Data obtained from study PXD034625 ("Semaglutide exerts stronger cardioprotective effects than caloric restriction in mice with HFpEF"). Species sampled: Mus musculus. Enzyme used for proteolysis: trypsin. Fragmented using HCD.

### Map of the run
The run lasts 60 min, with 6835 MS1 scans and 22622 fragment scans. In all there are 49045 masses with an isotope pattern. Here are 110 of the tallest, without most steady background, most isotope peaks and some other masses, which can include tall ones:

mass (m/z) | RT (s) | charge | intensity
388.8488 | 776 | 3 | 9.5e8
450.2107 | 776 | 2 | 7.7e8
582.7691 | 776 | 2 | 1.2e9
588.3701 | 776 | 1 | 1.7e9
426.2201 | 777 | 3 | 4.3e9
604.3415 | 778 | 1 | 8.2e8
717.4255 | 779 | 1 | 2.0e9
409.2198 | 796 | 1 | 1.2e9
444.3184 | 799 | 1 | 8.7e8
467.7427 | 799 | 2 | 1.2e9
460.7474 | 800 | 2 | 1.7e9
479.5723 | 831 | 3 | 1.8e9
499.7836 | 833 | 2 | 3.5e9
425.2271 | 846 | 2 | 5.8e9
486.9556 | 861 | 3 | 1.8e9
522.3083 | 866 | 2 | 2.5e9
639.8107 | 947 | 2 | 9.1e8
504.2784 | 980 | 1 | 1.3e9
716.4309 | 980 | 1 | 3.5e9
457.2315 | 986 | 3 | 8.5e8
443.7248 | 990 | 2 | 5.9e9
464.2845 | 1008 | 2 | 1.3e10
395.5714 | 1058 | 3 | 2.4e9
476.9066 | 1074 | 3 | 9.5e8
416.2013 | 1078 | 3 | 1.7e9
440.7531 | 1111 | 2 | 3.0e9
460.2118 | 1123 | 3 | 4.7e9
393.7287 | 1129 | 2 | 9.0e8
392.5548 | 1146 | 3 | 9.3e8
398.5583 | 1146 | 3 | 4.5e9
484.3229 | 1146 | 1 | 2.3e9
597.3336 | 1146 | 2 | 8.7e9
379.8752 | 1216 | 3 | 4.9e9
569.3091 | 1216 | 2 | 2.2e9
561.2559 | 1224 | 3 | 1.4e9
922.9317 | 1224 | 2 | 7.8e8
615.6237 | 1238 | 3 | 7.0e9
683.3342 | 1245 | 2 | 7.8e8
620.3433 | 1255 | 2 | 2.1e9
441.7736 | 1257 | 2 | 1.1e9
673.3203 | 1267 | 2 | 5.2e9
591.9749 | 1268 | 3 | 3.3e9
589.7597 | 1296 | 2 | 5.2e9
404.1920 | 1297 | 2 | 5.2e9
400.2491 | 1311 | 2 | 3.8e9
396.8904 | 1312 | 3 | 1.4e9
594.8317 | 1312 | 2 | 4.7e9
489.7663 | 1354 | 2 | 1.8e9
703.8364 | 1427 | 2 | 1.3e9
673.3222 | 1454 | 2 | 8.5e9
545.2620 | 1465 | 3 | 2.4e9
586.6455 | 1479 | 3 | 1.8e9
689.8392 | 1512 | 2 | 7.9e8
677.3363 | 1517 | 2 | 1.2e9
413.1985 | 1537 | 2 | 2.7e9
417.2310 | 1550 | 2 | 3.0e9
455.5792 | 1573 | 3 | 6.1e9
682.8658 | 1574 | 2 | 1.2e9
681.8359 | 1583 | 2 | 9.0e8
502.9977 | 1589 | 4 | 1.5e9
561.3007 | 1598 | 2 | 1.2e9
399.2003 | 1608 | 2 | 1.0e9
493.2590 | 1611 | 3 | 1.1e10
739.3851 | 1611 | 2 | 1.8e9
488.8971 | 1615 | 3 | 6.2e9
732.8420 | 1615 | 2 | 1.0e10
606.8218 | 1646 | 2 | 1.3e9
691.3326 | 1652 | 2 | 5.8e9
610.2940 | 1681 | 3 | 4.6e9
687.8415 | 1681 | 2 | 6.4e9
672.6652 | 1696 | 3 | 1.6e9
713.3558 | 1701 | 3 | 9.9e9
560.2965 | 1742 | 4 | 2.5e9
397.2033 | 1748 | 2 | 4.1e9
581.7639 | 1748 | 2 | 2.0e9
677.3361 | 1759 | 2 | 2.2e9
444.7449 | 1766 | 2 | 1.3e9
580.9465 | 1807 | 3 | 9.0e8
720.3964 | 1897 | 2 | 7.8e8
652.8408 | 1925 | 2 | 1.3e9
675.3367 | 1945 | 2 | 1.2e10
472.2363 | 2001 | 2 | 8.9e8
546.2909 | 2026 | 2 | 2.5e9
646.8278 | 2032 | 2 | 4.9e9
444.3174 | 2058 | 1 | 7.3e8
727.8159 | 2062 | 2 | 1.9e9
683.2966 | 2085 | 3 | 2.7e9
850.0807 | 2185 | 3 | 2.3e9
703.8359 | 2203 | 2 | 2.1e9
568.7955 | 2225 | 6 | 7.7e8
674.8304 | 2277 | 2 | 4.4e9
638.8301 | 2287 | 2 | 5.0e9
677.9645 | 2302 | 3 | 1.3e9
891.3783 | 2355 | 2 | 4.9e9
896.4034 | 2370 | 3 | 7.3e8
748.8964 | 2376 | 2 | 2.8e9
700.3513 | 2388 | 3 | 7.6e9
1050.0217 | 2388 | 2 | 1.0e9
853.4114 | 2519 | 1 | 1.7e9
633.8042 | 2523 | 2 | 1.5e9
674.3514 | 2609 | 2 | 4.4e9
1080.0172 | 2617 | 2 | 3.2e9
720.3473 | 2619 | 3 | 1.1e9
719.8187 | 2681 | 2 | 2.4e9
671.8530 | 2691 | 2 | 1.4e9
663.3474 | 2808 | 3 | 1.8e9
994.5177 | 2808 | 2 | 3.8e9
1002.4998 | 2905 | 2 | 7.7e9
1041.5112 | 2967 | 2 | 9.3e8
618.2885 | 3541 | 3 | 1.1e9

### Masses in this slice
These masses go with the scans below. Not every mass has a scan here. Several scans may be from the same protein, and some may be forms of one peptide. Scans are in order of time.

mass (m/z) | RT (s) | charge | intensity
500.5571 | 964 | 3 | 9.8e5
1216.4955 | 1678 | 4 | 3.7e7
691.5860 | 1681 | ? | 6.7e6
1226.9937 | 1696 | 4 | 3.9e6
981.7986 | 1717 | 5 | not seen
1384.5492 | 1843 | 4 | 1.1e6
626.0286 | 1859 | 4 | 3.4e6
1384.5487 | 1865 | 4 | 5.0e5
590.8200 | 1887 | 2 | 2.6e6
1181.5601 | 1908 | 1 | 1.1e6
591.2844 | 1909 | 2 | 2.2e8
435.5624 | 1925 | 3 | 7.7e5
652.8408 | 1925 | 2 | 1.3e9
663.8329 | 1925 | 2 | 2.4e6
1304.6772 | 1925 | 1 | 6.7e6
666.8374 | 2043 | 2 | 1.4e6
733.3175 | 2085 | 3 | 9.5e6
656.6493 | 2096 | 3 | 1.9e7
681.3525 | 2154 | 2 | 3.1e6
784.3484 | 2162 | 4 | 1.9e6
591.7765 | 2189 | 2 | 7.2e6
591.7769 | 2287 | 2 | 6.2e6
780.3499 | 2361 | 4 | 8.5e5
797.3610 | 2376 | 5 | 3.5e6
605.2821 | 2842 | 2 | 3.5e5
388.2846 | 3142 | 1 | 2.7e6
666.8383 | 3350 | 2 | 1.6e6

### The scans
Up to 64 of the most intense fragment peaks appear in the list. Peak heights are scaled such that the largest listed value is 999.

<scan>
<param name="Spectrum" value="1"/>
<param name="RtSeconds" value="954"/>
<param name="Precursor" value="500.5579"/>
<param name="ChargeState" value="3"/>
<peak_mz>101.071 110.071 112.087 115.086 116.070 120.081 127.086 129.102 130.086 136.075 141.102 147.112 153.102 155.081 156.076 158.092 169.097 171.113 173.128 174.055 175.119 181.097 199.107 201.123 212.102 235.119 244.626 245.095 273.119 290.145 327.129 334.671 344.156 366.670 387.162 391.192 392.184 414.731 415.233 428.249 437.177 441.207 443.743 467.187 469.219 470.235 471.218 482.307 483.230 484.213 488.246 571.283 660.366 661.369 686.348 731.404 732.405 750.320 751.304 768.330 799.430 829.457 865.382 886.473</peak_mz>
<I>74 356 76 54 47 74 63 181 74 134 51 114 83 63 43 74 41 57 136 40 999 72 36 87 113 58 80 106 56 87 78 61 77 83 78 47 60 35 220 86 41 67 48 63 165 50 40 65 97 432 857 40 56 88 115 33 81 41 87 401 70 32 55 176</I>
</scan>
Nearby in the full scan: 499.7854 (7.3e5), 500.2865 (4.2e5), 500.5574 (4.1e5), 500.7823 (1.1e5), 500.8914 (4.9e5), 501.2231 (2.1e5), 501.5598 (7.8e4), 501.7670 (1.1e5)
Peak annotations:
imm(H): 110.07
imm(R-NH3): 112.09
y1-NH3: 158.09
PT-CO internal: 171.11
y1: 175.12
PT-H2O internal: 181.10
PT internal: 199.11
HP internal: 235.12
y4++: 244.63
PM[+15.9949] internal: 245.10
y2-NH3: 273.12
y2: 290.15
y6-CH4SO++: 334.67
y6++: 366.67
y3: 391.19
HPSD internal: 437.18
b3: 469.22
y4-H2O: 470.24
y4-NH3: 471.22
y4: 488.25
y5-CH4SO: 571.28
b6-H2O: 750.32
b6: 768.33
b7: 865.38
Proposed sequence: W[+31.9898]LHPSDPM[+15.9949]PTDR, strong
Protein: Neural cell adhesion molecule L1 (L1cam, P11627)

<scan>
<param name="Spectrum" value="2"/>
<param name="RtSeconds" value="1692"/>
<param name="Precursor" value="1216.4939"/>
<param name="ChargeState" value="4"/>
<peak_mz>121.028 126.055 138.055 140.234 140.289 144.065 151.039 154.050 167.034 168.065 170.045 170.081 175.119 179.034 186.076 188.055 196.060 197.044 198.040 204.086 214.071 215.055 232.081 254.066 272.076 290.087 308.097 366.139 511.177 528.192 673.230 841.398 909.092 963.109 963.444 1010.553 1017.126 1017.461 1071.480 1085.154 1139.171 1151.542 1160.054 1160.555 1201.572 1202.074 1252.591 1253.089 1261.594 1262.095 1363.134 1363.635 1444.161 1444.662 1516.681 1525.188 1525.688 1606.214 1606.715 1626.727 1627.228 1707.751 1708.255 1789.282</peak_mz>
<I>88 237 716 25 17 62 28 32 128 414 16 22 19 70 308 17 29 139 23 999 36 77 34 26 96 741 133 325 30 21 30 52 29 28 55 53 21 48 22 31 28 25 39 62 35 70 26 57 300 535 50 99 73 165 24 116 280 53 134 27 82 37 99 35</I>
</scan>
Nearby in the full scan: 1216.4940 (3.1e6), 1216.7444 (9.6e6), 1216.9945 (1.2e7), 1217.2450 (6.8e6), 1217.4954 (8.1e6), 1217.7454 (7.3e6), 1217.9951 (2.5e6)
Peak annotations: none
Proposed sequence: no peptide assigned

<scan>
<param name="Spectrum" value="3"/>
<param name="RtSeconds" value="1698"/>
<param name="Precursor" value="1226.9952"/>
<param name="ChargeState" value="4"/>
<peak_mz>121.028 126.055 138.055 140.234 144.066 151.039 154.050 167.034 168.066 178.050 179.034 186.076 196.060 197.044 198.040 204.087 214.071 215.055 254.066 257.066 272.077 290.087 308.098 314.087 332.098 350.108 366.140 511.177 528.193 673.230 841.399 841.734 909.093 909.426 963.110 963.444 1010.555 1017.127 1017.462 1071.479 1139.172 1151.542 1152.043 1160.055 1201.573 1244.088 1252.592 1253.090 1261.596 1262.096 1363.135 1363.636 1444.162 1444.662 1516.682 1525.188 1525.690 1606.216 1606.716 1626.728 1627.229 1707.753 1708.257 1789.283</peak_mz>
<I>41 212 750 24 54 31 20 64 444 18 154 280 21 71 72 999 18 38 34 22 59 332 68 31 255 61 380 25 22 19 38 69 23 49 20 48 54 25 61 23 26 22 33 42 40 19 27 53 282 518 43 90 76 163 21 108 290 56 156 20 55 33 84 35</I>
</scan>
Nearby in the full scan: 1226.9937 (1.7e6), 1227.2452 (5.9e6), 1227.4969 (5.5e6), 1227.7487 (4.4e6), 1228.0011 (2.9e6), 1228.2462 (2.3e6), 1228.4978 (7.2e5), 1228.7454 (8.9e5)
Peak annotations: none
Proposed sequence: unassigned

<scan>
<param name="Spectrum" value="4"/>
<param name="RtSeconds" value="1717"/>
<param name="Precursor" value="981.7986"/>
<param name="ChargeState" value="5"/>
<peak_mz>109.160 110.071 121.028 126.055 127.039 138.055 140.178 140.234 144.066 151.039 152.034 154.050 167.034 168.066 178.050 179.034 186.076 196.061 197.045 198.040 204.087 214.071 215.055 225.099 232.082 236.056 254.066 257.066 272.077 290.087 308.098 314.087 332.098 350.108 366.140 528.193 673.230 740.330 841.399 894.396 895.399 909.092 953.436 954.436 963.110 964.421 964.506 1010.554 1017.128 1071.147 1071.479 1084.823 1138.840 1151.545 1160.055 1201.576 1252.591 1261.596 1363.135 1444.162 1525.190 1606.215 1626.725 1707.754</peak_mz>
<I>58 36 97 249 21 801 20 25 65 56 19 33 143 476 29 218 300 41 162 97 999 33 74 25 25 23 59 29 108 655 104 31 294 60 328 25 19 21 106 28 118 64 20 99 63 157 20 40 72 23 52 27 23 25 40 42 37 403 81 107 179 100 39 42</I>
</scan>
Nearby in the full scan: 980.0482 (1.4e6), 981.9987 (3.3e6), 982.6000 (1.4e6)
Peak annotations: none
Proposed sequence: no confident match

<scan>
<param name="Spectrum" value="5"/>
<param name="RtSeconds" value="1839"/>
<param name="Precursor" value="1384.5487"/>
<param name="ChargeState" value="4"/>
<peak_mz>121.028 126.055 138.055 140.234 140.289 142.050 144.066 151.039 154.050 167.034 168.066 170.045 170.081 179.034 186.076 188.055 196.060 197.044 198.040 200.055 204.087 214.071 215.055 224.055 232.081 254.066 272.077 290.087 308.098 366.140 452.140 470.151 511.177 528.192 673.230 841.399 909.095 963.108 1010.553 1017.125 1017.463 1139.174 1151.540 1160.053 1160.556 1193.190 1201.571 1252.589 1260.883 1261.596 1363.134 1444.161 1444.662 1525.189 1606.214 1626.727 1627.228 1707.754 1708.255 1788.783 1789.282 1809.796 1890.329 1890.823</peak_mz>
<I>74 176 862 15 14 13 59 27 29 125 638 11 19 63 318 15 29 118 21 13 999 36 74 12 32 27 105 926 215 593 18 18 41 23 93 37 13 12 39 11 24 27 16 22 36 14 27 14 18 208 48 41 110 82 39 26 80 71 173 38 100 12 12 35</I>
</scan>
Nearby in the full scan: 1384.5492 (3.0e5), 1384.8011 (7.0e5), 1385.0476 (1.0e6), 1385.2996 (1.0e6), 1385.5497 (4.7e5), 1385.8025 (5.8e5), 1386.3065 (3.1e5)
Peak annotations: none
Proposed sequence: unknown

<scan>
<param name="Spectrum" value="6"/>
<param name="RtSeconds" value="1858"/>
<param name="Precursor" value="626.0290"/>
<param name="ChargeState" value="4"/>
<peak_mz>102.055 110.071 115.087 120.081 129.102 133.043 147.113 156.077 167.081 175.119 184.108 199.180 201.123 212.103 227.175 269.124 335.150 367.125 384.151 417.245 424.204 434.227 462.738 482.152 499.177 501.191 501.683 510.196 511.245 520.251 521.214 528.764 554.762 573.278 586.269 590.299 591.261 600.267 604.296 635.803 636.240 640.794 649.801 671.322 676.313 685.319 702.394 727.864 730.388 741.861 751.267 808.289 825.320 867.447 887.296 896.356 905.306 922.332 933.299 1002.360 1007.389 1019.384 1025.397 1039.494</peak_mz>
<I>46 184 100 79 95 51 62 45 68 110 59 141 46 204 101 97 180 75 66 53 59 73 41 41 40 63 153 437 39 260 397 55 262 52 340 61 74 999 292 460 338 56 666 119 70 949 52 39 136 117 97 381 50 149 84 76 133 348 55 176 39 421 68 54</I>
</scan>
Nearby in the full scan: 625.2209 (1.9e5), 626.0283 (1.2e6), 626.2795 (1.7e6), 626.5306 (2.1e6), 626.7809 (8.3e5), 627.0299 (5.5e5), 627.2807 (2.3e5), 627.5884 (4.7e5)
Peak annotations:
a1: 102.06
imm(H): 110.07
imm(F): 120.08
imm(C(cam)): 133.04
y1: 175.12
PN-CO internal: 184.11
SL internal: 201.12
PN internal: 212.10
b2-NH3: 269.12
y2: 335.15
PNGD internal: 384.15
b7++: 434.23
b8++: 462.74
PNGDD internal: 499.18
y9-H2O++: 501.19
y9-NH3++: 501.68
y9++: 510.20
b9-H2O++: 511.25
b9++: 520.25
y4: 521.21
b10-H2O++: 591.26
b10++: 600.27
y5: 636.24
b11-H2O++: 640.79
b11++: 649.80
b12-H2O++: 676.31
b12++: 685.32
a6: 702.39
b6: 730.39
b13++: 741.86
y6: 751.27
y7: 808.29
b7: 867.45
y8-NH3: 905.31
y8: 922.33
y9-NH3: 1002.36
y9: 1019.38
b9: 1039.49
Proposed sequence: ERFPSLHGDC[+57.0215]VALPNGDDGEC[+57.0215]R, very strong
Protein: Kininogen-1 (Kng1, O08677)

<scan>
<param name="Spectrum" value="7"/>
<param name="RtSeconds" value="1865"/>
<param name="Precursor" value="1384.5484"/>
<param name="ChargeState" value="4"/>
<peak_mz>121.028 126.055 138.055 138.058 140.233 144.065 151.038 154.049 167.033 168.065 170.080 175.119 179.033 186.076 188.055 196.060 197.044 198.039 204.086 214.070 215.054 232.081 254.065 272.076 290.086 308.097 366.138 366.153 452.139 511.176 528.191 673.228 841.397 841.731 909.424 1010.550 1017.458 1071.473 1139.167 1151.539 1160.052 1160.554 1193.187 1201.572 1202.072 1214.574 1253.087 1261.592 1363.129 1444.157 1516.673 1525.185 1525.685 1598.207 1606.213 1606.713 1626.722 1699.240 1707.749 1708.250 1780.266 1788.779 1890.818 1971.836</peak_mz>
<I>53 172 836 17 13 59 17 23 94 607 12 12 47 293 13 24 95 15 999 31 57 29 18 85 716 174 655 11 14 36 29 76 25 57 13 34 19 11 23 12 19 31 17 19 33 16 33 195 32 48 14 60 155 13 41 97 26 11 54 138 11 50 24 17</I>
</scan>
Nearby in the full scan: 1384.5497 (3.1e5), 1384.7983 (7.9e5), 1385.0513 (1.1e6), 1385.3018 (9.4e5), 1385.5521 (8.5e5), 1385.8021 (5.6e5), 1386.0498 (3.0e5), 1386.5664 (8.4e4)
Peak annotations: none
Proposed sequence: no reliable match

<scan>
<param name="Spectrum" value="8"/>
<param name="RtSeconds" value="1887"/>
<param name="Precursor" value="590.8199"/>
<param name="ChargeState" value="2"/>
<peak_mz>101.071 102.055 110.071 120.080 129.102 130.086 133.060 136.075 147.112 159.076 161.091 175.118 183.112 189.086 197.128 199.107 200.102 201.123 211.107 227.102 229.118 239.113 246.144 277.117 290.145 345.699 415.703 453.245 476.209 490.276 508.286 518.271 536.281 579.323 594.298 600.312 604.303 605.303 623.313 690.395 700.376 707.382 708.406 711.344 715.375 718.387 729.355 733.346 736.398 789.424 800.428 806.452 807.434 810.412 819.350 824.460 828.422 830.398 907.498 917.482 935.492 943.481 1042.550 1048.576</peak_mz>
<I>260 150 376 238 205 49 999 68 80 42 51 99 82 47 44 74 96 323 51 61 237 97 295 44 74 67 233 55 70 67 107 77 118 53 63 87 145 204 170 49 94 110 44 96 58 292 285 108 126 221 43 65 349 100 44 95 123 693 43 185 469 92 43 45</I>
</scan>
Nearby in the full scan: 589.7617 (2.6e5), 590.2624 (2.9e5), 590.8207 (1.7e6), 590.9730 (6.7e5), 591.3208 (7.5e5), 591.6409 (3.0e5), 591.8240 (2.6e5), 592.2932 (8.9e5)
Peak annotations:
imm(Q): 101.07
a1: 102.06
imm(H): 110.07
y1: 133.06
AQ internal: 200.10
a2: 201.12
b2-H2O: 211.11
b2: 229.12
y2: 246.14
a5: 508.29
b5-H2O: 518.27
b5: 536.28
b6-H2O: 605.30
b6: 623.31
a7: 708.41
b7-H2O: 718.39
b7: 736.40
b8-H2O: 789.42
b8: 807.43
a9: 907.50
b9-H2O: 917.48
b9: 935.49
b10: 1048.58
Proposed sequence: EVLGHSIAQLN, very strong
Protein: Kininogen-1 (Kng1, O08677)

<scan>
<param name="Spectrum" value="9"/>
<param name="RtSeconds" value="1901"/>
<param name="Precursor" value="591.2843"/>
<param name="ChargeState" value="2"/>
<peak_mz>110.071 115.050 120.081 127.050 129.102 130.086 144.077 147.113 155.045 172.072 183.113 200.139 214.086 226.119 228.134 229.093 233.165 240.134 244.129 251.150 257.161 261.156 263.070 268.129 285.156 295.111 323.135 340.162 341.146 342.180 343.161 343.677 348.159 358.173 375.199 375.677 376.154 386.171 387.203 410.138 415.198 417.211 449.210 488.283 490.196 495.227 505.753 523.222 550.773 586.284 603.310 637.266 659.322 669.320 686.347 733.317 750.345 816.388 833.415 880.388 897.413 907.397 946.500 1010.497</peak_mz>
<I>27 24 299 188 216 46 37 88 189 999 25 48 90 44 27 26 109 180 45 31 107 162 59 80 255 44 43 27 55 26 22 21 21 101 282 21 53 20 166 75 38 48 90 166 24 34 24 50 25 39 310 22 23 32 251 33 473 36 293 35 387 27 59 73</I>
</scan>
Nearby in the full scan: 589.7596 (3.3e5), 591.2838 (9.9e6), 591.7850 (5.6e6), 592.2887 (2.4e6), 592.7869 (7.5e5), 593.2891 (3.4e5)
Peak annotations:
imm(F): 120.08
y1-H2O: 129.10
y1-NH3: 130.09
a2: 144.08
y1: 147.11
b2-NH3: 155.05
b2: 172.07
NL-CO internal: 200.14
NL internal: 228.13
NN internal: 229.09
y2-NH3: 244.13
a3: 257.16
y2: 261.16
M[+15.9949]D internal: 263.07
b3-NH3: 268.13
b3: 285.16
FM[+15.9949] internal: 295.11
DIN internal: 343.16
y6-CH4SO++: 343.68
y3-NH3: 358.17
y3: 375.20
y6++: 375.68
M[+15.9949]DI internal: 376.15
FM[+15.9949]D internal: 410.14
b4-NH3: 415.20
y7-CH4SO++: 417.21
y7++: 449.21
y4: 488.28
M[+15.9949]DIN internal: 490.20
y8++: 505.75
LFM[+15.9949]D internal: 523.22
y5-NH3: 586.28
y5: 603.31
y6-CH4SO: 686.35
y6-NH3: 733.32
y6: 750.35
y7-CH4SO: 833.42
y7-NH3: 880.39
y7: 897.41
y8-CH4SO: 946.50
y8: 1010.50
Proposed sequence: GNLFM[+15.9949]DINNK, very strong
Protein: Kininogen-1 (Kng1, O08677)

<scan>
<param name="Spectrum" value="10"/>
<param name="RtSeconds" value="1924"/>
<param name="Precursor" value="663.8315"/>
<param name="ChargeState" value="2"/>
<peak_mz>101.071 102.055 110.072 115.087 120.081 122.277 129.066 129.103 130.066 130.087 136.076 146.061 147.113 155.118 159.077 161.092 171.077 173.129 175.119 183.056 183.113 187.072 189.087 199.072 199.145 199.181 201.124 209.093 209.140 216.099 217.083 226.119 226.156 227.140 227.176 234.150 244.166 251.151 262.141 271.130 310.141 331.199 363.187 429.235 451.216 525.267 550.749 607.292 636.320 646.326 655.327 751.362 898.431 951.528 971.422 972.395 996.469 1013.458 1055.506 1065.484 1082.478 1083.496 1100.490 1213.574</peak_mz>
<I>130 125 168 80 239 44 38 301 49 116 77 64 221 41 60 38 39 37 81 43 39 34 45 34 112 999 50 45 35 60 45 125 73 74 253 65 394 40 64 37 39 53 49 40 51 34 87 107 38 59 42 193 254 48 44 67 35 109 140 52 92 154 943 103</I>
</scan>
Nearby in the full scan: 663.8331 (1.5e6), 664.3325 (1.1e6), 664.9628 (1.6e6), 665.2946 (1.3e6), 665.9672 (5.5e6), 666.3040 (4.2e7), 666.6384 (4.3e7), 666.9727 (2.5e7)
Peak annotations: none
Proposed sequence: no reliable match

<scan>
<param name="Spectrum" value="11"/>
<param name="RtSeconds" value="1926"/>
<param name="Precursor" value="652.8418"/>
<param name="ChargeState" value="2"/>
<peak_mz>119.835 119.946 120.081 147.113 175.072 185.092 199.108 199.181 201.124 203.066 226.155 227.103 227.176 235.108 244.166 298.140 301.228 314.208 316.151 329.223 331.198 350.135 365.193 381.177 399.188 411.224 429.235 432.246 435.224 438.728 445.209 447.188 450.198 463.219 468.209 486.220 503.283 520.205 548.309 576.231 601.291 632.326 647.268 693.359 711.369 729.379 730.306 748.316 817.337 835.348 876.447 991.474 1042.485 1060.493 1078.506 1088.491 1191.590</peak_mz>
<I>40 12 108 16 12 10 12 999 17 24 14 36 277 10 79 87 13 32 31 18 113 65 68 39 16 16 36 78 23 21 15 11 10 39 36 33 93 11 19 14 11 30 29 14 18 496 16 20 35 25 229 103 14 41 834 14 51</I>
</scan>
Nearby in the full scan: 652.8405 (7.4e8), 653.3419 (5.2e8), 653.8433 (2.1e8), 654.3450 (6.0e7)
Peak annotations:
imm(F): 120.08
y1: 147.11
SD-CO internal: 175.07
SP internal: 185.09
PE-CO internal: 199.11
a2: 199.18
IS internal: 201.12
SD internal: 203.07
y2-H2O: 226.16
PE internal: 227.10
b2: 227.18
y2: 244.17
PEA internal: 298.14
b3: 314.21
ISD internal: 316.15
y3: 331.20
SDF internal: 350.14
y7++: 365.19
PEAT internal: 399.19
b4-H2O: 411.22
b4: 429.24
y4: 432.25
y8++: 438.73
FPEA internal: 445.21
SDFP internal: 447.19
ISDF internal: 463.22
PEATS internal: 486.22
y5: 503.28
y6: 632.33
y7-H2O: 711.37
y7: 729.38
y8: 876.45
y9: 991.47
y10-H2O: 1060.49
y10: 1078.51
y11: 1191.59
Proposed sequence: LISDFPEATSPK, very strong
Protein: Kininogen-1 (Kng1, O08677)

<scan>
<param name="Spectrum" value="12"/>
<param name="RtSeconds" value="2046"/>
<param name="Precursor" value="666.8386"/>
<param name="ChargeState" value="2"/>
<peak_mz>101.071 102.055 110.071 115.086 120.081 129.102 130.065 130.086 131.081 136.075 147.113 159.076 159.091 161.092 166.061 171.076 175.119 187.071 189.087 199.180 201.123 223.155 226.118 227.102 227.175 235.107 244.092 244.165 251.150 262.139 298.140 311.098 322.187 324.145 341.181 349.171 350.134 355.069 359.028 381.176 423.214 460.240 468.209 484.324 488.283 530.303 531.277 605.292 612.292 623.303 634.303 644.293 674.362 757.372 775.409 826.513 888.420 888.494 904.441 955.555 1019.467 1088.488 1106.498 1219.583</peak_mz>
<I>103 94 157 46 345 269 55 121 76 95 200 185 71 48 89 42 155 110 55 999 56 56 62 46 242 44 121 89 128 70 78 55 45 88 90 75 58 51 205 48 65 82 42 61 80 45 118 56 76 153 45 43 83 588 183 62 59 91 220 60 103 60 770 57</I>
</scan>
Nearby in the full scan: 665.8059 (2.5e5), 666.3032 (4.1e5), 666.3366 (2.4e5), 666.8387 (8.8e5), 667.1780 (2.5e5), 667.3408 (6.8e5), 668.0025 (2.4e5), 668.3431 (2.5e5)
Relative to scan 11, the neutral mass is about 27.99 Da heavier. Shared peaks include that scan's b2, y1 and y2. Shifted by that mass: that scan's y4 to 460.24, y5 to 531.28, y7 to 757.37, y8 to 904.44, y9 to 1019.47.
Peak annotations:
imm(E): 102.06
imm(F): 120.08
y1-H2O: 129.10
y1-NH3: 130.09
y1: 147.11
a2: 199.18
IS internal: 201.12
PE internal: 227.10
b2: 227.18
y2: 244.17
PEA internal: 298.14
y3-H2O: 341.18
SDF internal: 350.13
y4: 460.24
y5: 531.28
y7: 757.37
y8: 904.44
y9: 1019.47
y10-H2O: 1088.49
y10: 1106.50
y11: 1219.58
Proposed sequence: LISDFPEATS[+27.9949]PK, moderate; alternatively LISDFPEAT[+27.9949]SPK, very weak
Positional isomers that this scan does not fully resolve.
Protein: Kininogen-1 (Kng1, O08677)

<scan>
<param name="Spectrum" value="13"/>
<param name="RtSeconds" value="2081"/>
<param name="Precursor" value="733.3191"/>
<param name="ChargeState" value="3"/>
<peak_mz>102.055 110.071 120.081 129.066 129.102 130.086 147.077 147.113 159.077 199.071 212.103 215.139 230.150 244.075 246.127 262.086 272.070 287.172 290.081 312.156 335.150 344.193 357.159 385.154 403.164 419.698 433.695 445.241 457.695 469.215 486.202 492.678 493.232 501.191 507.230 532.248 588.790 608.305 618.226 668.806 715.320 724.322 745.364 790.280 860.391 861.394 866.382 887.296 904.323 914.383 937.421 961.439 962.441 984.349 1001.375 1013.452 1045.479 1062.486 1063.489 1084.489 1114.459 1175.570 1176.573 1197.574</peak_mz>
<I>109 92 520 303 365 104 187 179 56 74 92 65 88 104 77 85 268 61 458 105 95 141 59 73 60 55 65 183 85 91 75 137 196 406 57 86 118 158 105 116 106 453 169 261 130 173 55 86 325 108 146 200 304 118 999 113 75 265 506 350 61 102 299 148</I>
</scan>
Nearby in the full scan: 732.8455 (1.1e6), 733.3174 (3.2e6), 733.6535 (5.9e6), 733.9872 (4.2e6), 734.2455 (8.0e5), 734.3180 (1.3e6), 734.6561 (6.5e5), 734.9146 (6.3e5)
Peak annotations:
imm(E): 102.06
imm(H): 110.07
imm(F): 120.08
y2: 335.15
b4: 445.24
b8++: 457.70
y9-NH3++: 492.68
y9++: 501.19
b9++: 507.23
y5: 618.23
y7: 790.28
y8-NH3: 887.30
y8: 904.32
b8: 914.38
y9-NH3: 984.35
y9: 1001.38
b9: 1013.45
b10: 1084.49
y10: 1114.46
b11: 1197.57
Proposed sequence: FPSLHGDC[+57.0215]VALPNGDD[-18.0106]GEC[+57.0215]R, very weak; alternatively FPSLHGDC[+57.0215]VALPNGDDGE[-18.0106]C[+57.0215]R, very weak
Positional isomers that this scan does not fully resolve.
Protein: Kininogen-1 (Kng1, O08677), if the peptide is right

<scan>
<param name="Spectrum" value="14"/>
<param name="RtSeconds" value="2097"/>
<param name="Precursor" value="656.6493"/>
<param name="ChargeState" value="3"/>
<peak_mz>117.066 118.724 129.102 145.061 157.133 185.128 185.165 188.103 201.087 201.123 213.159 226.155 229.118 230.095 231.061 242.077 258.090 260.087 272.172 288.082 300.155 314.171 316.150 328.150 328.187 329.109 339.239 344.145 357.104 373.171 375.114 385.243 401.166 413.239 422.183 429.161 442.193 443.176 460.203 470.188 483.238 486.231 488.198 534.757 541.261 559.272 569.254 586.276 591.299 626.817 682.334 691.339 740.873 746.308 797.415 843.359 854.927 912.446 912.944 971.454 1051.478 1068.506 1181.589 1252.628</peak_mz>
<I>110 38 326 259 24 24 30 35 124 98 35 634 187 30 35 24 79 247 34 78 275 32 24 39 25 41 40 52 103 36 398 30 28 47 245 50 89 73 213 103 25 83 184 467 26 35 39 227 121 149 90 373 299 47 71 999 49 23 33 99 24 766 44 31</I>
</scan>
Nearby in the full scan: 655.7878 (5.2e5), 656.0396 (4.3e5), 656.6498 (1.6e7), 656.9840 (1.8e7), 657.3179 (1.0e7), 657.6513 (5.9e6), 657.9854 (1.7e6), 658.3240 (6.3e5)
Peak annotations:
a2: 117.07
b2: 145.06
AL-CO internal: 157.13
AL internal: 185.13
LV-CO internal: 185.17
EA internal: 201.09
DL-CO internal: 201.12
LV internal: 213.16
PK internal: 226.16
DL internal: 229.12
PC[+57.0215]-CO internal: 230.10
DD internal: 231.06
b3-H2O: 242.08
PC[+57.0215] internal: 258.09
b3: 260.09
y2: 272.17
GDD internal: 288.08
VEA internal: 300.16
EAL internal: 314.17
DLV internal: 328.19
LPK internal: 339.24
DDL internal: 344.15
b4-H2O: 357.10
b4: 375.11
GDDL internal: 401.17
LVEA internal: 413.24
y7++: 422.18
a5: 460.20
b5-H2O: 470.19
PKPC[+57.0215] internal: 483.24
y8++: 486.23
b5: 488.20
y9++: 534.76
b6-H2O: 569.25
y5: 586.28
y10++: 591.30
y11++: 626.82
y12-H2O++: 682.33
y12++: 691.34
y13++: 740.87
y6: 746.31
y14++: 797.42
y7: 843.36
y15++: 854.93
y16++: 912.45
y16++ M+1: 912.94
y8: 971.45
y9-NH3: 1051.48
y9: 1068.51
y10: 1181.59
y11: 1252.63
Proposed sequence: SGDDLVEALPKPC[+57.0215]PGC[+57.0215]PR, very strong
Protein: Kininogen-1 (Kng1, O08677)

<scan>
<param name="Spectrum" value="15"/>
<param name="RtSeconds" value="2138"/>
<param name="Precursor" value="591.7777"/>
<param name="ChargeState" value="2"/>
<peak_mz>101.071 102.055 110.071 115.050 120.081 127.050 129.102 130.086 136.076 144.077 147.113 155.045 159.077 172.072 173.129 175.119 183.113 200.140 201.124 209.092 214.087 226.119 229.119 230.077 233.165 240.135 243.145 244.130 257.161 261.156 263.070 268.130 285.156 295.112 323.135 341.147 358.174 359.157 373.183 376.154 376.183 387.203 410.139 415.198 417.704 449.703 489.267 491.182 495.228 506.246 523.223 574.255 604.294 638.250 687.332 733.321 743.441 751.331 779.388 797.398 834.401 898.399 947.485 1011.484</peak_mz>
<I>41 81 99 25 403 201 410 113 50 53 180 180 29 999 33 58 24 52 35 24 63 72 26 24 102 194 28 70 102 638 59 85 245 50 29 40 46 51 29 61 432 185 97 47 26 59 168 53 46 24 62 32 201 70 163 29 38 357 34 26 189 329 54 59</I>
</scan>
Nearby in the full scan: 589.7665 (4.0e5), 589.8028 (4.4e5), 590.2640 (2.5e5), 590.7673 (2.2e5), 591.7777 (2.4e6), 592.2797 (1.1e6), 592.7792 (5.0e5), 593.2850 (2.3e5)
Relative to scan 9, the neutral mass is about 0.99 Da heavier. Recurring here: scan 9's b2, b3, y1 and y2. Shifted by that mass: scan 9's y3 to 376.18, y4 to 489.27, y5 to 604.29, y6 to 751.33, y7 to 898.40.
Peak annotations:
imm(F): 120.08
y1-H2O: 129.10
y1-NH3: 130.09
a2: 144.08
y1: 147.11
b2-NH3: 155.05
b2: 172.07
DI-CO internal: 201.12
DI internal: 229.12
N[+0.9840]N internal: 230.08
y2-H2O: 243.15
y2-NH3: 244.13
a3: 257.16
y2: 261.16
M[+15.9949]D internal: 263.07
b3-NH3: 268.13
b3: 285.16
FM[+15.9949] internal: 295.11
y3-H2O: 358.17
y3-NH3: 359.16
M[+15.9949]DI internal: 376.15
y3: 376.18
FM[+15.9949]D internal: 410.14
b4-NH3: 415.20
y7-CH4SO++: 417.70
y7++: 449.70
y4: 489.27
M[+15.9949]DIN[+0.9840] internal: 491.18
y8++: 506.25
LFM[+15.9949]D internal: 523.22
y5: 604.29
y6-CH4SO: 687.33
y6-H2O: 733.32
y6: 751.33
y7-CH4SO: 834.40
y7: 898.40
y8-CH4SO: 947.49
y8: 1011.48
Proposed sequence: GNLFM[+15.9949]DIN[+0.9840]NK, very strong
Protein: Kininogen-1 (Kng1, O08677)

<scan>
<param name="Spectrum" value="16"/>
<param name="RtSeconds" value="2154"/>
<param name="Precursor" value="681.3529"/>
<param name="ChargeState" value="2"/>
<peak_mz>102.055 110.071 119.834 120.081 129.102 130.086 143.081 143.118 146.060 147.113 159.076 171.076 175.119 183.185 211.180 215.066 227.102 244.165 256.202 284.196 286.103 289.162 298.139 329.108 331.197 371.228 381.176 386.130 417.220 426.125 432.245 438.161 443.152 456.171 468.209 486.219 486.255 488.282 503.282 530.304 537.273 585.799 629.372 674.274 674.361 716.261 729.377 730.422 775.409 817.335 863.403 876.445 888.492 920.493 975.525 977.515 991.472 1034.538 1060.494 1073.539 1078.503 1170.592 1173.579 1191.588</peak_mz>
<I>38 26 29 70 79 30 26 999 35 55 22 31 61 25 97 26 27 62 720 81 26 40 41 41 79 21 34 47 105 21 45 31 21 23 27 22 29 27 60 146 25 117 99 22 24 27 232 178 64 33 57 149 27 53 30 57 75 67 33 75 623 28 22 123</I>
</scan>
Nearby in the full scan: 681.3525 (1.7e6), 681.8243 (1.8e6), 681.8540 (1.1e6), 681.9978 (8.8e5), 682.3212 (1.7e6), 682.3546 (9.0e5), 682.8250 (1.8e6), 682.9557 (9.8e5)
Against scan 11, the neutral mass is about 57.02 Da heavier. The peaks in common include scan 11's y3, y4, y5, y7, y8, y9, y10 and y11. Moved by the same mass: scan 11's b2 to 284.20, b3 to 371.23, b4 to 486.26.
Peak annotations:
imm(E): 102.06
imm(F): 120.08
y1-H2O: 129.10
y1-NH3: 130.09
a1: 143.12
y1: 147.11
PE internal: 227.10
y2: 244.17
a2: 256.20
b2: 284.20
PEA internal: 298.14
y3: 331.20
b3: 371.23
y4: 432.25
PEATS internal: 486.22
b4: 486.26
y5: 503.28
y7: 729.38
y8: 876.45
y9: 991.47
y10-H2O: 1060.49
y10: 1078.50
y11-H2O: 1173.58
y11: 1191.59
Proposed sequence: [+57.0215]-LISDFPEATSPK, moderate
Protein: Kininogen-1 (Kng1, O08677), if the peptide is right

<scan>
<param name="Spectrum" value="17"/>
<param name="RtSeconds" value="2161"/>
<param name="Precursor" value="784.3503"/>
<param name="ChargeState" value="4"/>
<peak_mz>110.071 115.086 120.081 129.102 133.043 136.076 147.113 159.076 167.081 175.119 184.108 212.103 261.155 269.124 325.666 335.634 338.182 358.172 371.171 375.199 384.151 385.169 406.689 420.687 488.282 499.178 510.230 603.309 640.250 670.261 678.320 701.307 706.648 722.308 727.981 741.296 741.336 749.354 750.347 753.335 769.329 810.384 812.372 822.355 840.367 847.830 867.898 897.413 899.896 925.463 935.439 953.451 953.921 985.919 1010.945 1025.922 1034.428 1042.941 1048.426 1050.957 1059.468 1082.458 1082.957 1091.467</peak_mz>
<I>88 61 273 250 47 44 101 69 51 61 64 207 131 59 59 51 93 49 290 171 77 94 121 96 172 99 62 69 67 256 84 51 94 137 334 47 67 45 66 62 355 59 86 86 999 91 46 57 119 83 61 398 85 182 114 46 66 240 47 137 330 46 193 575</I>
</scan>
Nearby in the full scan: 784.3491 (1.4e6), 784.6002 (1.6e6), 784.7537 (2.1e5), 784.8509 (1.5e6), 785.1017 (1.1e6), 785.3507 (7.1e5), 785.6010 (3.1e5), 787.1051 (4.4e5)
Compared with scan 9, the neutral mass is about 1952.82 Da heavier. Shared peaks include that scan's y1, y2, y3, y4, y5, y6 and y7.
Peak annotations:
imm(H): 110.07
imm(F): 120.08
y1-H2O: 129.10
imm(C(cam)): 133.04
y1: 147.11
PN-CO internal: 184.11
PN internal: 212.10
y2: 261.16
PNG internal: 269.12
b6++: 335.63
b3: 338.18
y3-NH3: 358.17
y3: 375.20
PNGD internal: 384.15
b7++: 385.17
b8++: 420.69
y4: 488.28
PNGDD internal: 499.18
b5: 510.23
y5: 603.31
b6: 670.26
y19+++: 727.98
a7: 741.34
y12++: 749.35
y6: 750.35
b7: 769.33
a8: 812.37
b8-H2O: 822.36
b8: 840.37
y15-CH4SO++: 867.90
y7: 897.41
y15++: 899.90
b9-H2O: 935.44
b9: 953.45
y17-CH4SO++: 953.92
y17++: 985.92
y18-CH4SO++: 1010.95
y18-NH3++: 1034.43
y18++: 1042.94
y19-CH4SO++: 1059.47
y19-H2O++: 1082.46
y19-NH3++: 1082.96
y19++: 1091.47
Proposed sequence: SLHGDC[+57.0215]VALPNGDDGEC[+57.0215]RGNLFM[+15.9949]DINNK, very strong
Protein: Kininogen-1 (Kng1, O08677)

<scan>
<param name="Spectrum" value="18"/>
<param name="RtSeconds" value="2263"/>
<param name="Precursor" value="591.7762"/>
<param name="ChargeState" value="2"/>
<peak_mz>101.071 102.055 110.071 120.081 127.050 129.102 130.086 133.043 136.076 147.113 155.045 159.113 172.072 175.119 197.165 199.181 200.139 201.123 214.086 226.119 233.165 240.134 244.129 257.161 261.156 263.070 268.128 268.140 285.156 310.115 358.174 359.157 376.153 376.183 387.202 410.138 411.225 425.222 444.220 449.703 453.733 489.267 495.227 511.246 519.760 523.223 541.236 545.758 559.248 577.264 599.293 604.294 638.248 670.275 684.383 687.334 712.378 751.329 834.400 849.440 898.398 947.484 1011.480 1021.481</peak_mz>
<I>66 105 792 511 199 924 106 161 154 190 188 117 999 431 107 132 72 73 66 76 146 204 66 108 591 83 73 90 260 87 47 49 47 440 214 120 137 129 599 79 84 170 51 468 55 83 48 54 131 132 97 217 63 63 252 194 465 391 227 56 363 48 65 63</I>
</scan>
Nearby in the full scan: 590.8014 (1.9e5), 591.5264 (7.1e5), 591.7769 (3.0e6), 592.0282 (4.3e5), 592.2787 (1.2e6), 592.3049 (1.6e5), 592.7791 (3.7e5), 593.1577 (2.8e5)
Same precursor as scan 15, but 2 min later. Recurring here: scan 15's y2, y3, y4, y5, y6, y7, y7++ and y8.
Peak annotations:
imm(F): 120.08
y1-H2O: 129.10
y1-NH3: 130.09
y1: 147.11
b2-NH3: 155.05
b2: 172.07
y2-NH3: 244.13
a3: 257.16
y2: 261.16
b3-NH3: 268.13
b3: 285.16
y3-H2O: 358.17
y3-NH3: 359.16
M[+15.9949]DI internal: 376.15
y3: 376.18
FM[+15.9949]D internal: 410.14
y7++: 449.70
y4: 489.27
LFM[+15.9949]D internal: 523.22
y5: 604.29
y6-CH4SO: 687.33
y6: 751.33
y7-CH4SO: 834.40
y7: 898.40
y8-CH4SO: 947.48
y8: 1011.48
Proposed sequence: GNLFM[+15.9949]DIN[+0.9840]NK, strong
Protein: Kininogen-1 (Kng1, O08677)

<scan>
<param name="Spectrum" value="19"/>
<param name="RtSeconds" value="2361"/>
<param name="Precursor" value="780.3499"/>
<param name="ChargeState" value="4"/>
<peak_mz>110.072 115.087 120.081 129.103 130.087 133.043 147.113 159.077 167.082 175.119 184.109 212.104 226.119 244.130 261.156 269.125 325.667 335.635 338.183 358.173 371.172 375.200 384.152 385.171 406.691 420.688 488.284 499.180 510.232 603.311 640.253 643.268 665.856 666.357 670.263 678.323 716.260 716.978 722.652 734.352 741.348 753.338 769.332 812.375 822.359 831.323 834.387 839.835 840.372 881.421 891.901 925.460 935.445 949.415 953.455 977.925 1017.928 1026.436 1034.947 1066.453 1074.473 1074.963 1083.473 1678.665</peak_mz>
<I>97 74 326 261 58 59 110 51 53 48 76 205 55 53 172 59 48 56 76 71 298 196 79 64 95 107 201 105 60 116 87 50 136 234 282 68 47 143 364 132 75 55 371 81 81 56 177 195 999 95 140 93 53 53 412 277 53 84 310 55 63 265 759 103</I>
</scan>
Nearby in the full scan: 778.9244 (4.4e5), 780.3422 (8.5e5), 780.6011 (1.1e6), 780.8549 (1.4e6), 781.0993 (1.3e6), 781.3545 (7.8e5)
Relative to scan 17, this peptide measures about 16.00 Da lighter. Shared peaks include scan 17's b8, b8++, b9, y1, y2, y3, y4 and y5. Shifted by that mass, divided by the ion's charge: that scan's y6 to 734.35, y7 to 881.42, y12++ to 741.35, y15++ to 891.90, y17++ to 977.93.
Peak annotations:
imm(H): 110.07
imm(F): 120.08
y1-H2O: 129.10
y1-NH3: 130.09
imm(C(cam)): 133.04
y1: 147.11
PN-CO internal: 184.11
PN internal: 212.10
y2-NH3: 244.13
y2: 261.16
PNG internal: 269.13
b6++: 335.64
b3: 338.18
y3-NH3: 358.17
y3: 375.20
PNGD internal: 384.15
b7++: 385.17
b8++: 420.69
y4: 488.28
PNGDD internal: 499.18
b5: 510.23
y5: 603.31
b6: 670.26
y19+++: 722.65
y6: 734.35
y12++: 741.35
b7: 769.33
a8: 812.38
b8-H2O: 822.36
y14++: 834.39
b8: 840.37
y7: 881.42
y15++: 891.90
a9: 925.46
b9-H2O: 935.45
y16++: 949.42
b9: 953.46
y17++: 977.93
y18-NH3++: 1026.44
y18++: 1034.95
y19-H2O++: 1074.47
y19-NH3++: 1074.96
y19++: 1083.47
Proposed sequence: SLHGDC[+57.0215]VALPNGDDGEC[+57.0215]RGNLFMDINNK, very strong
Protein: Kininogen-1 (Kng1, O08677)

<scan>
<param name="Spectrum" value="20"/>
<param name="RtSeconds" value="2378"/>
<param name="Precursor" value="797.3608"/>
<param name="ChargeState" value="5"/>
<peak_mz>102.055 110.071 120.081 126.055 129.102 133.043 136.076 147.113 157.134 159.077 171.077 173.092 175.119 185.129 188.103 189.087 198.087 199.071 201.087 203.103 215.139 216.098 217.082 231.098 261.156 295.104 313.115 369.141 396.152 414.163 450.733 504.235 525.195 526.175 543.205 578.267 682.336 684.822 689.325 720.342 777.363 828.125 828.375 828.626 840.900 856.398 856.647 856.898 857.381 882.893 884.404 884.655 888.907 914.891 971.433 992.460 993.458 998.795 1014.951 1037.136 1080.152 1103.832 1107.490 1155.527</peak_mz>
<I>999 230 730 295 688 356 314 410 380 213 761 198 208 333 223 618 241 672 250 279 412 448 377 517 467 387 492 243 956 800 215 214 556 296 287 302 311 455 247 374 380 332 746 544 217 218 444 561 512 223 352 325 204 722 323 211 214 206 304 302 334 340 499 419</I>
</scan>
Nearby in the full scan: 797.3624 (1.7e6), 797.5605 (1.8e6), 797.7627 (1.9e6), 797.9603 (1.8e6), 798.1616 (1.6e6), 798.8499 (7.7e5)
Peak annotations:
a1: 102.06
imm(H): 110.07
y1-H2O: 129.10
imm(C(cam)): 133.04
imm(Y): 136.08
y1: 147.11
LA-CO internal: 157.13
AE-CO internal: 173.09
LA internal: 185.13
NT-CO internal: 188.10
a2: 189.09
NT-H2O internal: 198.09
b2-H2O: 199.07
AE internal: 201.09
TE-CO internal: 203.10
NT internal: 216.10
b2: 217.08
TE internal: 231.10
y2: 261.16
b3-H2O: 313.12
b4-H2O: 414.16
b5-H2O: 543.21
y8++: 578.27
y10++: 684.82
y5: 689.33
y11++: 720.34
y12++: 777.36
y13++: 857.38
y14-CH4SO++: 882.89
y14++: 914.89
y15++: 971.43
y7: 992.46
y7 M+1: 993.46
y24+++: 998.80
y16++: 1014.95
y25+++: 1037.14
y26+++: 1080.15
y27+++: 1103.83
y18++: 1107.49
y8: 1155.53
Proposed sequence: ESNTELAEDC[+57.0215]EIKHLGQSLDC[+57.0215]NANVYM[+15.9949]RPW[+15.9949]ENK, weak; alternatively ESNTELAEDC[+57.0215]EIKHLGQSLDC[+57.0215]NANVYM[+15.9949]RP[+15.9949]WENK, very weak
Positional isomers that this scan does not fully resolve.
Protein: Kininogen-1 (Kng1, O08677), if the peptide is right

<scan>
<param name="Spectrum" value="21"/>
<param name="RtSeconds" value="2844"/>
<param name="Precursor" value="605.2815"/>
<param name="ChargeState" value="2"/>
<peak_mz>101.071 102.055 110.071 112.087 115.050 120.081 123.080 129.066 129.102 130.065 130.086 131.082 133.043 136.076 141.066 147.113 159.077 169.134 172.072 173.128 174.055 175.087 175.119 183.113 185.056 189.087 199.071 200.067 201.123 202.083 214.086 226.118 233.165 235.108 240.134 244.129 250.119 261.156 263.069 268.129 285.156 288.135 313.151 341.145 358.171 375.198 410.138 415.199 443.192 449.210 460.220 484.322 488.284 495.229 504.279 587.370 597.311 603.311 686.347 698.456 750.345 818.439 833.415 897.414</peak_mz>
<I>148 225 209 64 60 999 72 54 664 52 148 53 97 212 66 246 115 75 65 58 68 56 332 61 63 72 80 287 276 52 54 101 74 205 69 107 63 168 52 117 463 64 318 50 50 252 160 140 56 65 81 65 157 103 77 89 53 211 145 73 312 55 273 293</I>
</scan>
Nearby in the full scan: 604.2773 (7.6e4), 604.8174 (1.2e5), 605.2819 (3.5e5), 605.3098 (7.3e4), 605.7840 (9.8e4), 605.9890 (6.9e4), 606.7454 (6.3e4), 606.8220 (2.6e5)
Compared with scan 9, the neutral mass is about 27.99 Da heavier. The peaks in common include scan 9's y1, y2, y3, y4, y5, y6, y7 and y7++. Moved by the same mass: that scan's b2 to 200.07, b3 to 313.15.
Peak annotations:
imm(F): 120.08
y1-H2O: 129.10
y1-NH3: 130.09
y1: 147.11
a2: 172.07
b2: 200.07
y2-NH3: 244.13
y2: 261.16
M[+15.9949]D internal: 263.07
a3: 285.16
b3: 313.15
y3-NH3: 358.17
y3: 375.20
FM[+15.9949]D internal: 410.14
b4-NH3: 443.19
y7++: 449.21
b4: 460.22
y4: 488.28
y5: 603.31
y6-CH4SO: 686.35
y6: 750.35
y7-CH4SO: 833.42
y7: 897.41
Proposed sequence: [+27.9949]-GNLFM[+15.9949]DINNK, strong
Protein: Kininogen-1 (Kng1, O08677)

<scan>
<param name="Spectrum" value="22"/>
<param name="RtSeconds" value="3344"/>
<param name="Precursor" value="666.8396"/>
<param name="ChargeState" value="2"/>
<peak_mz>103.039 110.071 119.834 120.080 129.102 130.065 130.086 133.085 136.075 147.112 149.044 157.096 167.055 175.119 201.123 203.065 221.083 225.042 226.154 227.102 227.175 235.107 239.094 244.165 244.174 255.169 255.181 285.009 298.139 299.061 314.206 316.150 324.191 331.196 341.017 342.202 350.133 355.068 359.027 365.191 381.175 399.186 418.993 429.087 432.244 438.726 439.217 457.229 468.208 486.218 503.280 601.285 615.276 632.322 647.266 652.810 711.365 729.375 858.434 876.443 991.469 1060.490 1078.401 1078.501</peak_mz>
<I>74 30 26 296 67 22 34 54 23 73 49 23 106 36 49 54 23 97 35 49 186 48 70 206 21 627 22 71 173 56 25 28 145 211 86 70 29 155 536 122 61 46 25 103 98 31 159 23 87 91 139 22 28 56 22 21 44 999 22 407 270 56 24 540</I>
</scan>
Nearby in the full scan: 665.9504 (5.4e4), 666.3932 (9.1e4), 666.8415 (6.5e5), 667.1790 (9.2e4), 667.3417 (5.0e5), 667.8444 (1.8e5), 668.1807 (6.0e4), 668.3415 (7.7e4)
Relative to scan 11, the neutral mass is about 28.00 Da heavier. Recurring here: that scan's y5, y6, y7, y7++, y8, y8++, y9 and y10. Moved by the same mass: scan 11's b2 to 255.17, b3 to 342.20, b4 to 457.23.
Peak annotations:
imm(F): 120.08
y1-H2O: 129.10
y1-NH3: 130.09
y1: 147.11
IS internal: 201.12
SD internal: 203.07
y2-H2O: 226.15
PE internal: 227.10
a2: 227.18
y2: 244.17
b2: 255.17
PEA internal: 298.14
a3: 314.21
ISD internal: 316.15
b3-H2O: 324.19
y3: 331.20
b3: 342.20
SDF internal: 350.13
y7++: 365.19
PEAT internal: 399.19
y4: 432.24
y8++: 438.73
b4-H2O: 439.22
b4: 457.23
PEATS internal: 486.22
y5: 503.28
y6: 632.32
y7-H2O: 711.37
y7: 729.38
y8-H2O: 858.43
y8: 876.44
y9: 991.47
y10-H2O: 1060.49
y10: 1078.50
Proposed sequence: [+27.9949]-LISDFPEATSPK, moderate
Protein: Kininogen-1 (Kng1, O08677), if the peptide is right

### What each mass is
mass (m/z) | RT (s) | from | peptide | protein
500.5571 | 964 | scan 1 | W[+31.9898]LHPSDPM[+15.9949]PTDR | L1cam
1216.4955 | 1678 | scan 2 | unlabelled | -
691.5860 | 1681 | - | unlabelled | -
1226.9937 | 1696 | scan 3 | unlabelled | -
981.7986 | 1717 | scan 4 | unlabelled | -
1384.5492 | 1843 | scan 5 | unlabelled | -
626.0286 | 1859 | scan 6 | ERFPSLHGDC[+57.0215]VALPNGDDGEC[+57.0215]R | Kng1
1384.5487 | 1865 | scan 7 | unlabelled | -
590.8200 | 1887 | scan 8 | EVLGHSIAQLN | Kng1
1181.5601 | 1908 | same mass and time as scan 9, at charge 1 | GNLFM[+15.9949]DINNK | Kng1
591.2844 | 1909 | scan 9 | GNLFM[+15.9949]DINNK | Kng1
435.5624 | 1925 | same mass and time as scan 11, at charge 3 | LISDFPEATSPK | Kng1
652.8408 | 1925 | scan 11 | LISDFPEATSPK | Kng1
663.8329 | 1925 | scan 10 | unlabelled | -
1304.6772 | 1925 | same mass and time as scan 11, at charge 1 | LISDFPEATSPK | Kng1
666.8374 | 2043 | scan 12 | LISDFPEATS[+27.9949]PK (site uncertain) | Kng1
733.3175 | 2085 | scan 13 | FPSLHGDC[+57.0215]VALPNGDD[-18.0106]GEC[+57.0215]R (only a guess) | Kng1, if the peptide is right
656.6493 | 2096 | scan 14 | SGDDLVEALPKPC[+57.0215]PGC[+57.0215]PR | Kng1
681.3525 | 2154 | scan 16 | [+57.0215]-LISDFPEATSPK (uncertain) | Kng1, if the peptide is right
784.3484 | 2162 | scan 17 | SLHGDC[+57.0215]VALPNGDDGEC[+57.0215]RGNLFM[+15.9949]DINNK | Kng1
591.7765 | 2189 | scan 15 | GNLFM[+15.9949]DIN[+0.9840]NK | Kng1
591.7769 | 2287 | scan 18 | GNLFM[+15.9949]DIN[+0.9840]NK | Kng1
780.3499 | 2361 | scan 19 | SLHGDC[+57.0215]VALPNGDDGEC[+57.0215]RGNLFMDINNK | Kng1
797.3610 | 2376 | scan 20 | ESNTELAEDC[+57.0215]EIKHLGQSLDC[+57.0215]NANVYM[+15.9949]RPW[+15.9949]ENK (uncertain) | Kng1, if the peptide is right
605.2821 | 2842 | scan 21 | [+27.9949]-GNLFM[+15.9949]DINNK | Kng1
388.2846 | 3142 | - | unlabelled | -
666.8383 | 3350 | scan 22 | [+27.9949]-LISDFPEATSPK (uncertain) | Kng1, if the peptide is right

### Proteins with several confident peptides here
- Scans 6, 8, 9, 11, 12, 14, 15, 17, 18, 19 and 21: 6 peptides of Kininogen-1 (Kng1, O08677). These scans cover residues 208-239, 251-268, 279-289 and 619-630 of its 661 residues. Scans 13, 16, 20 and 22 may belong here too.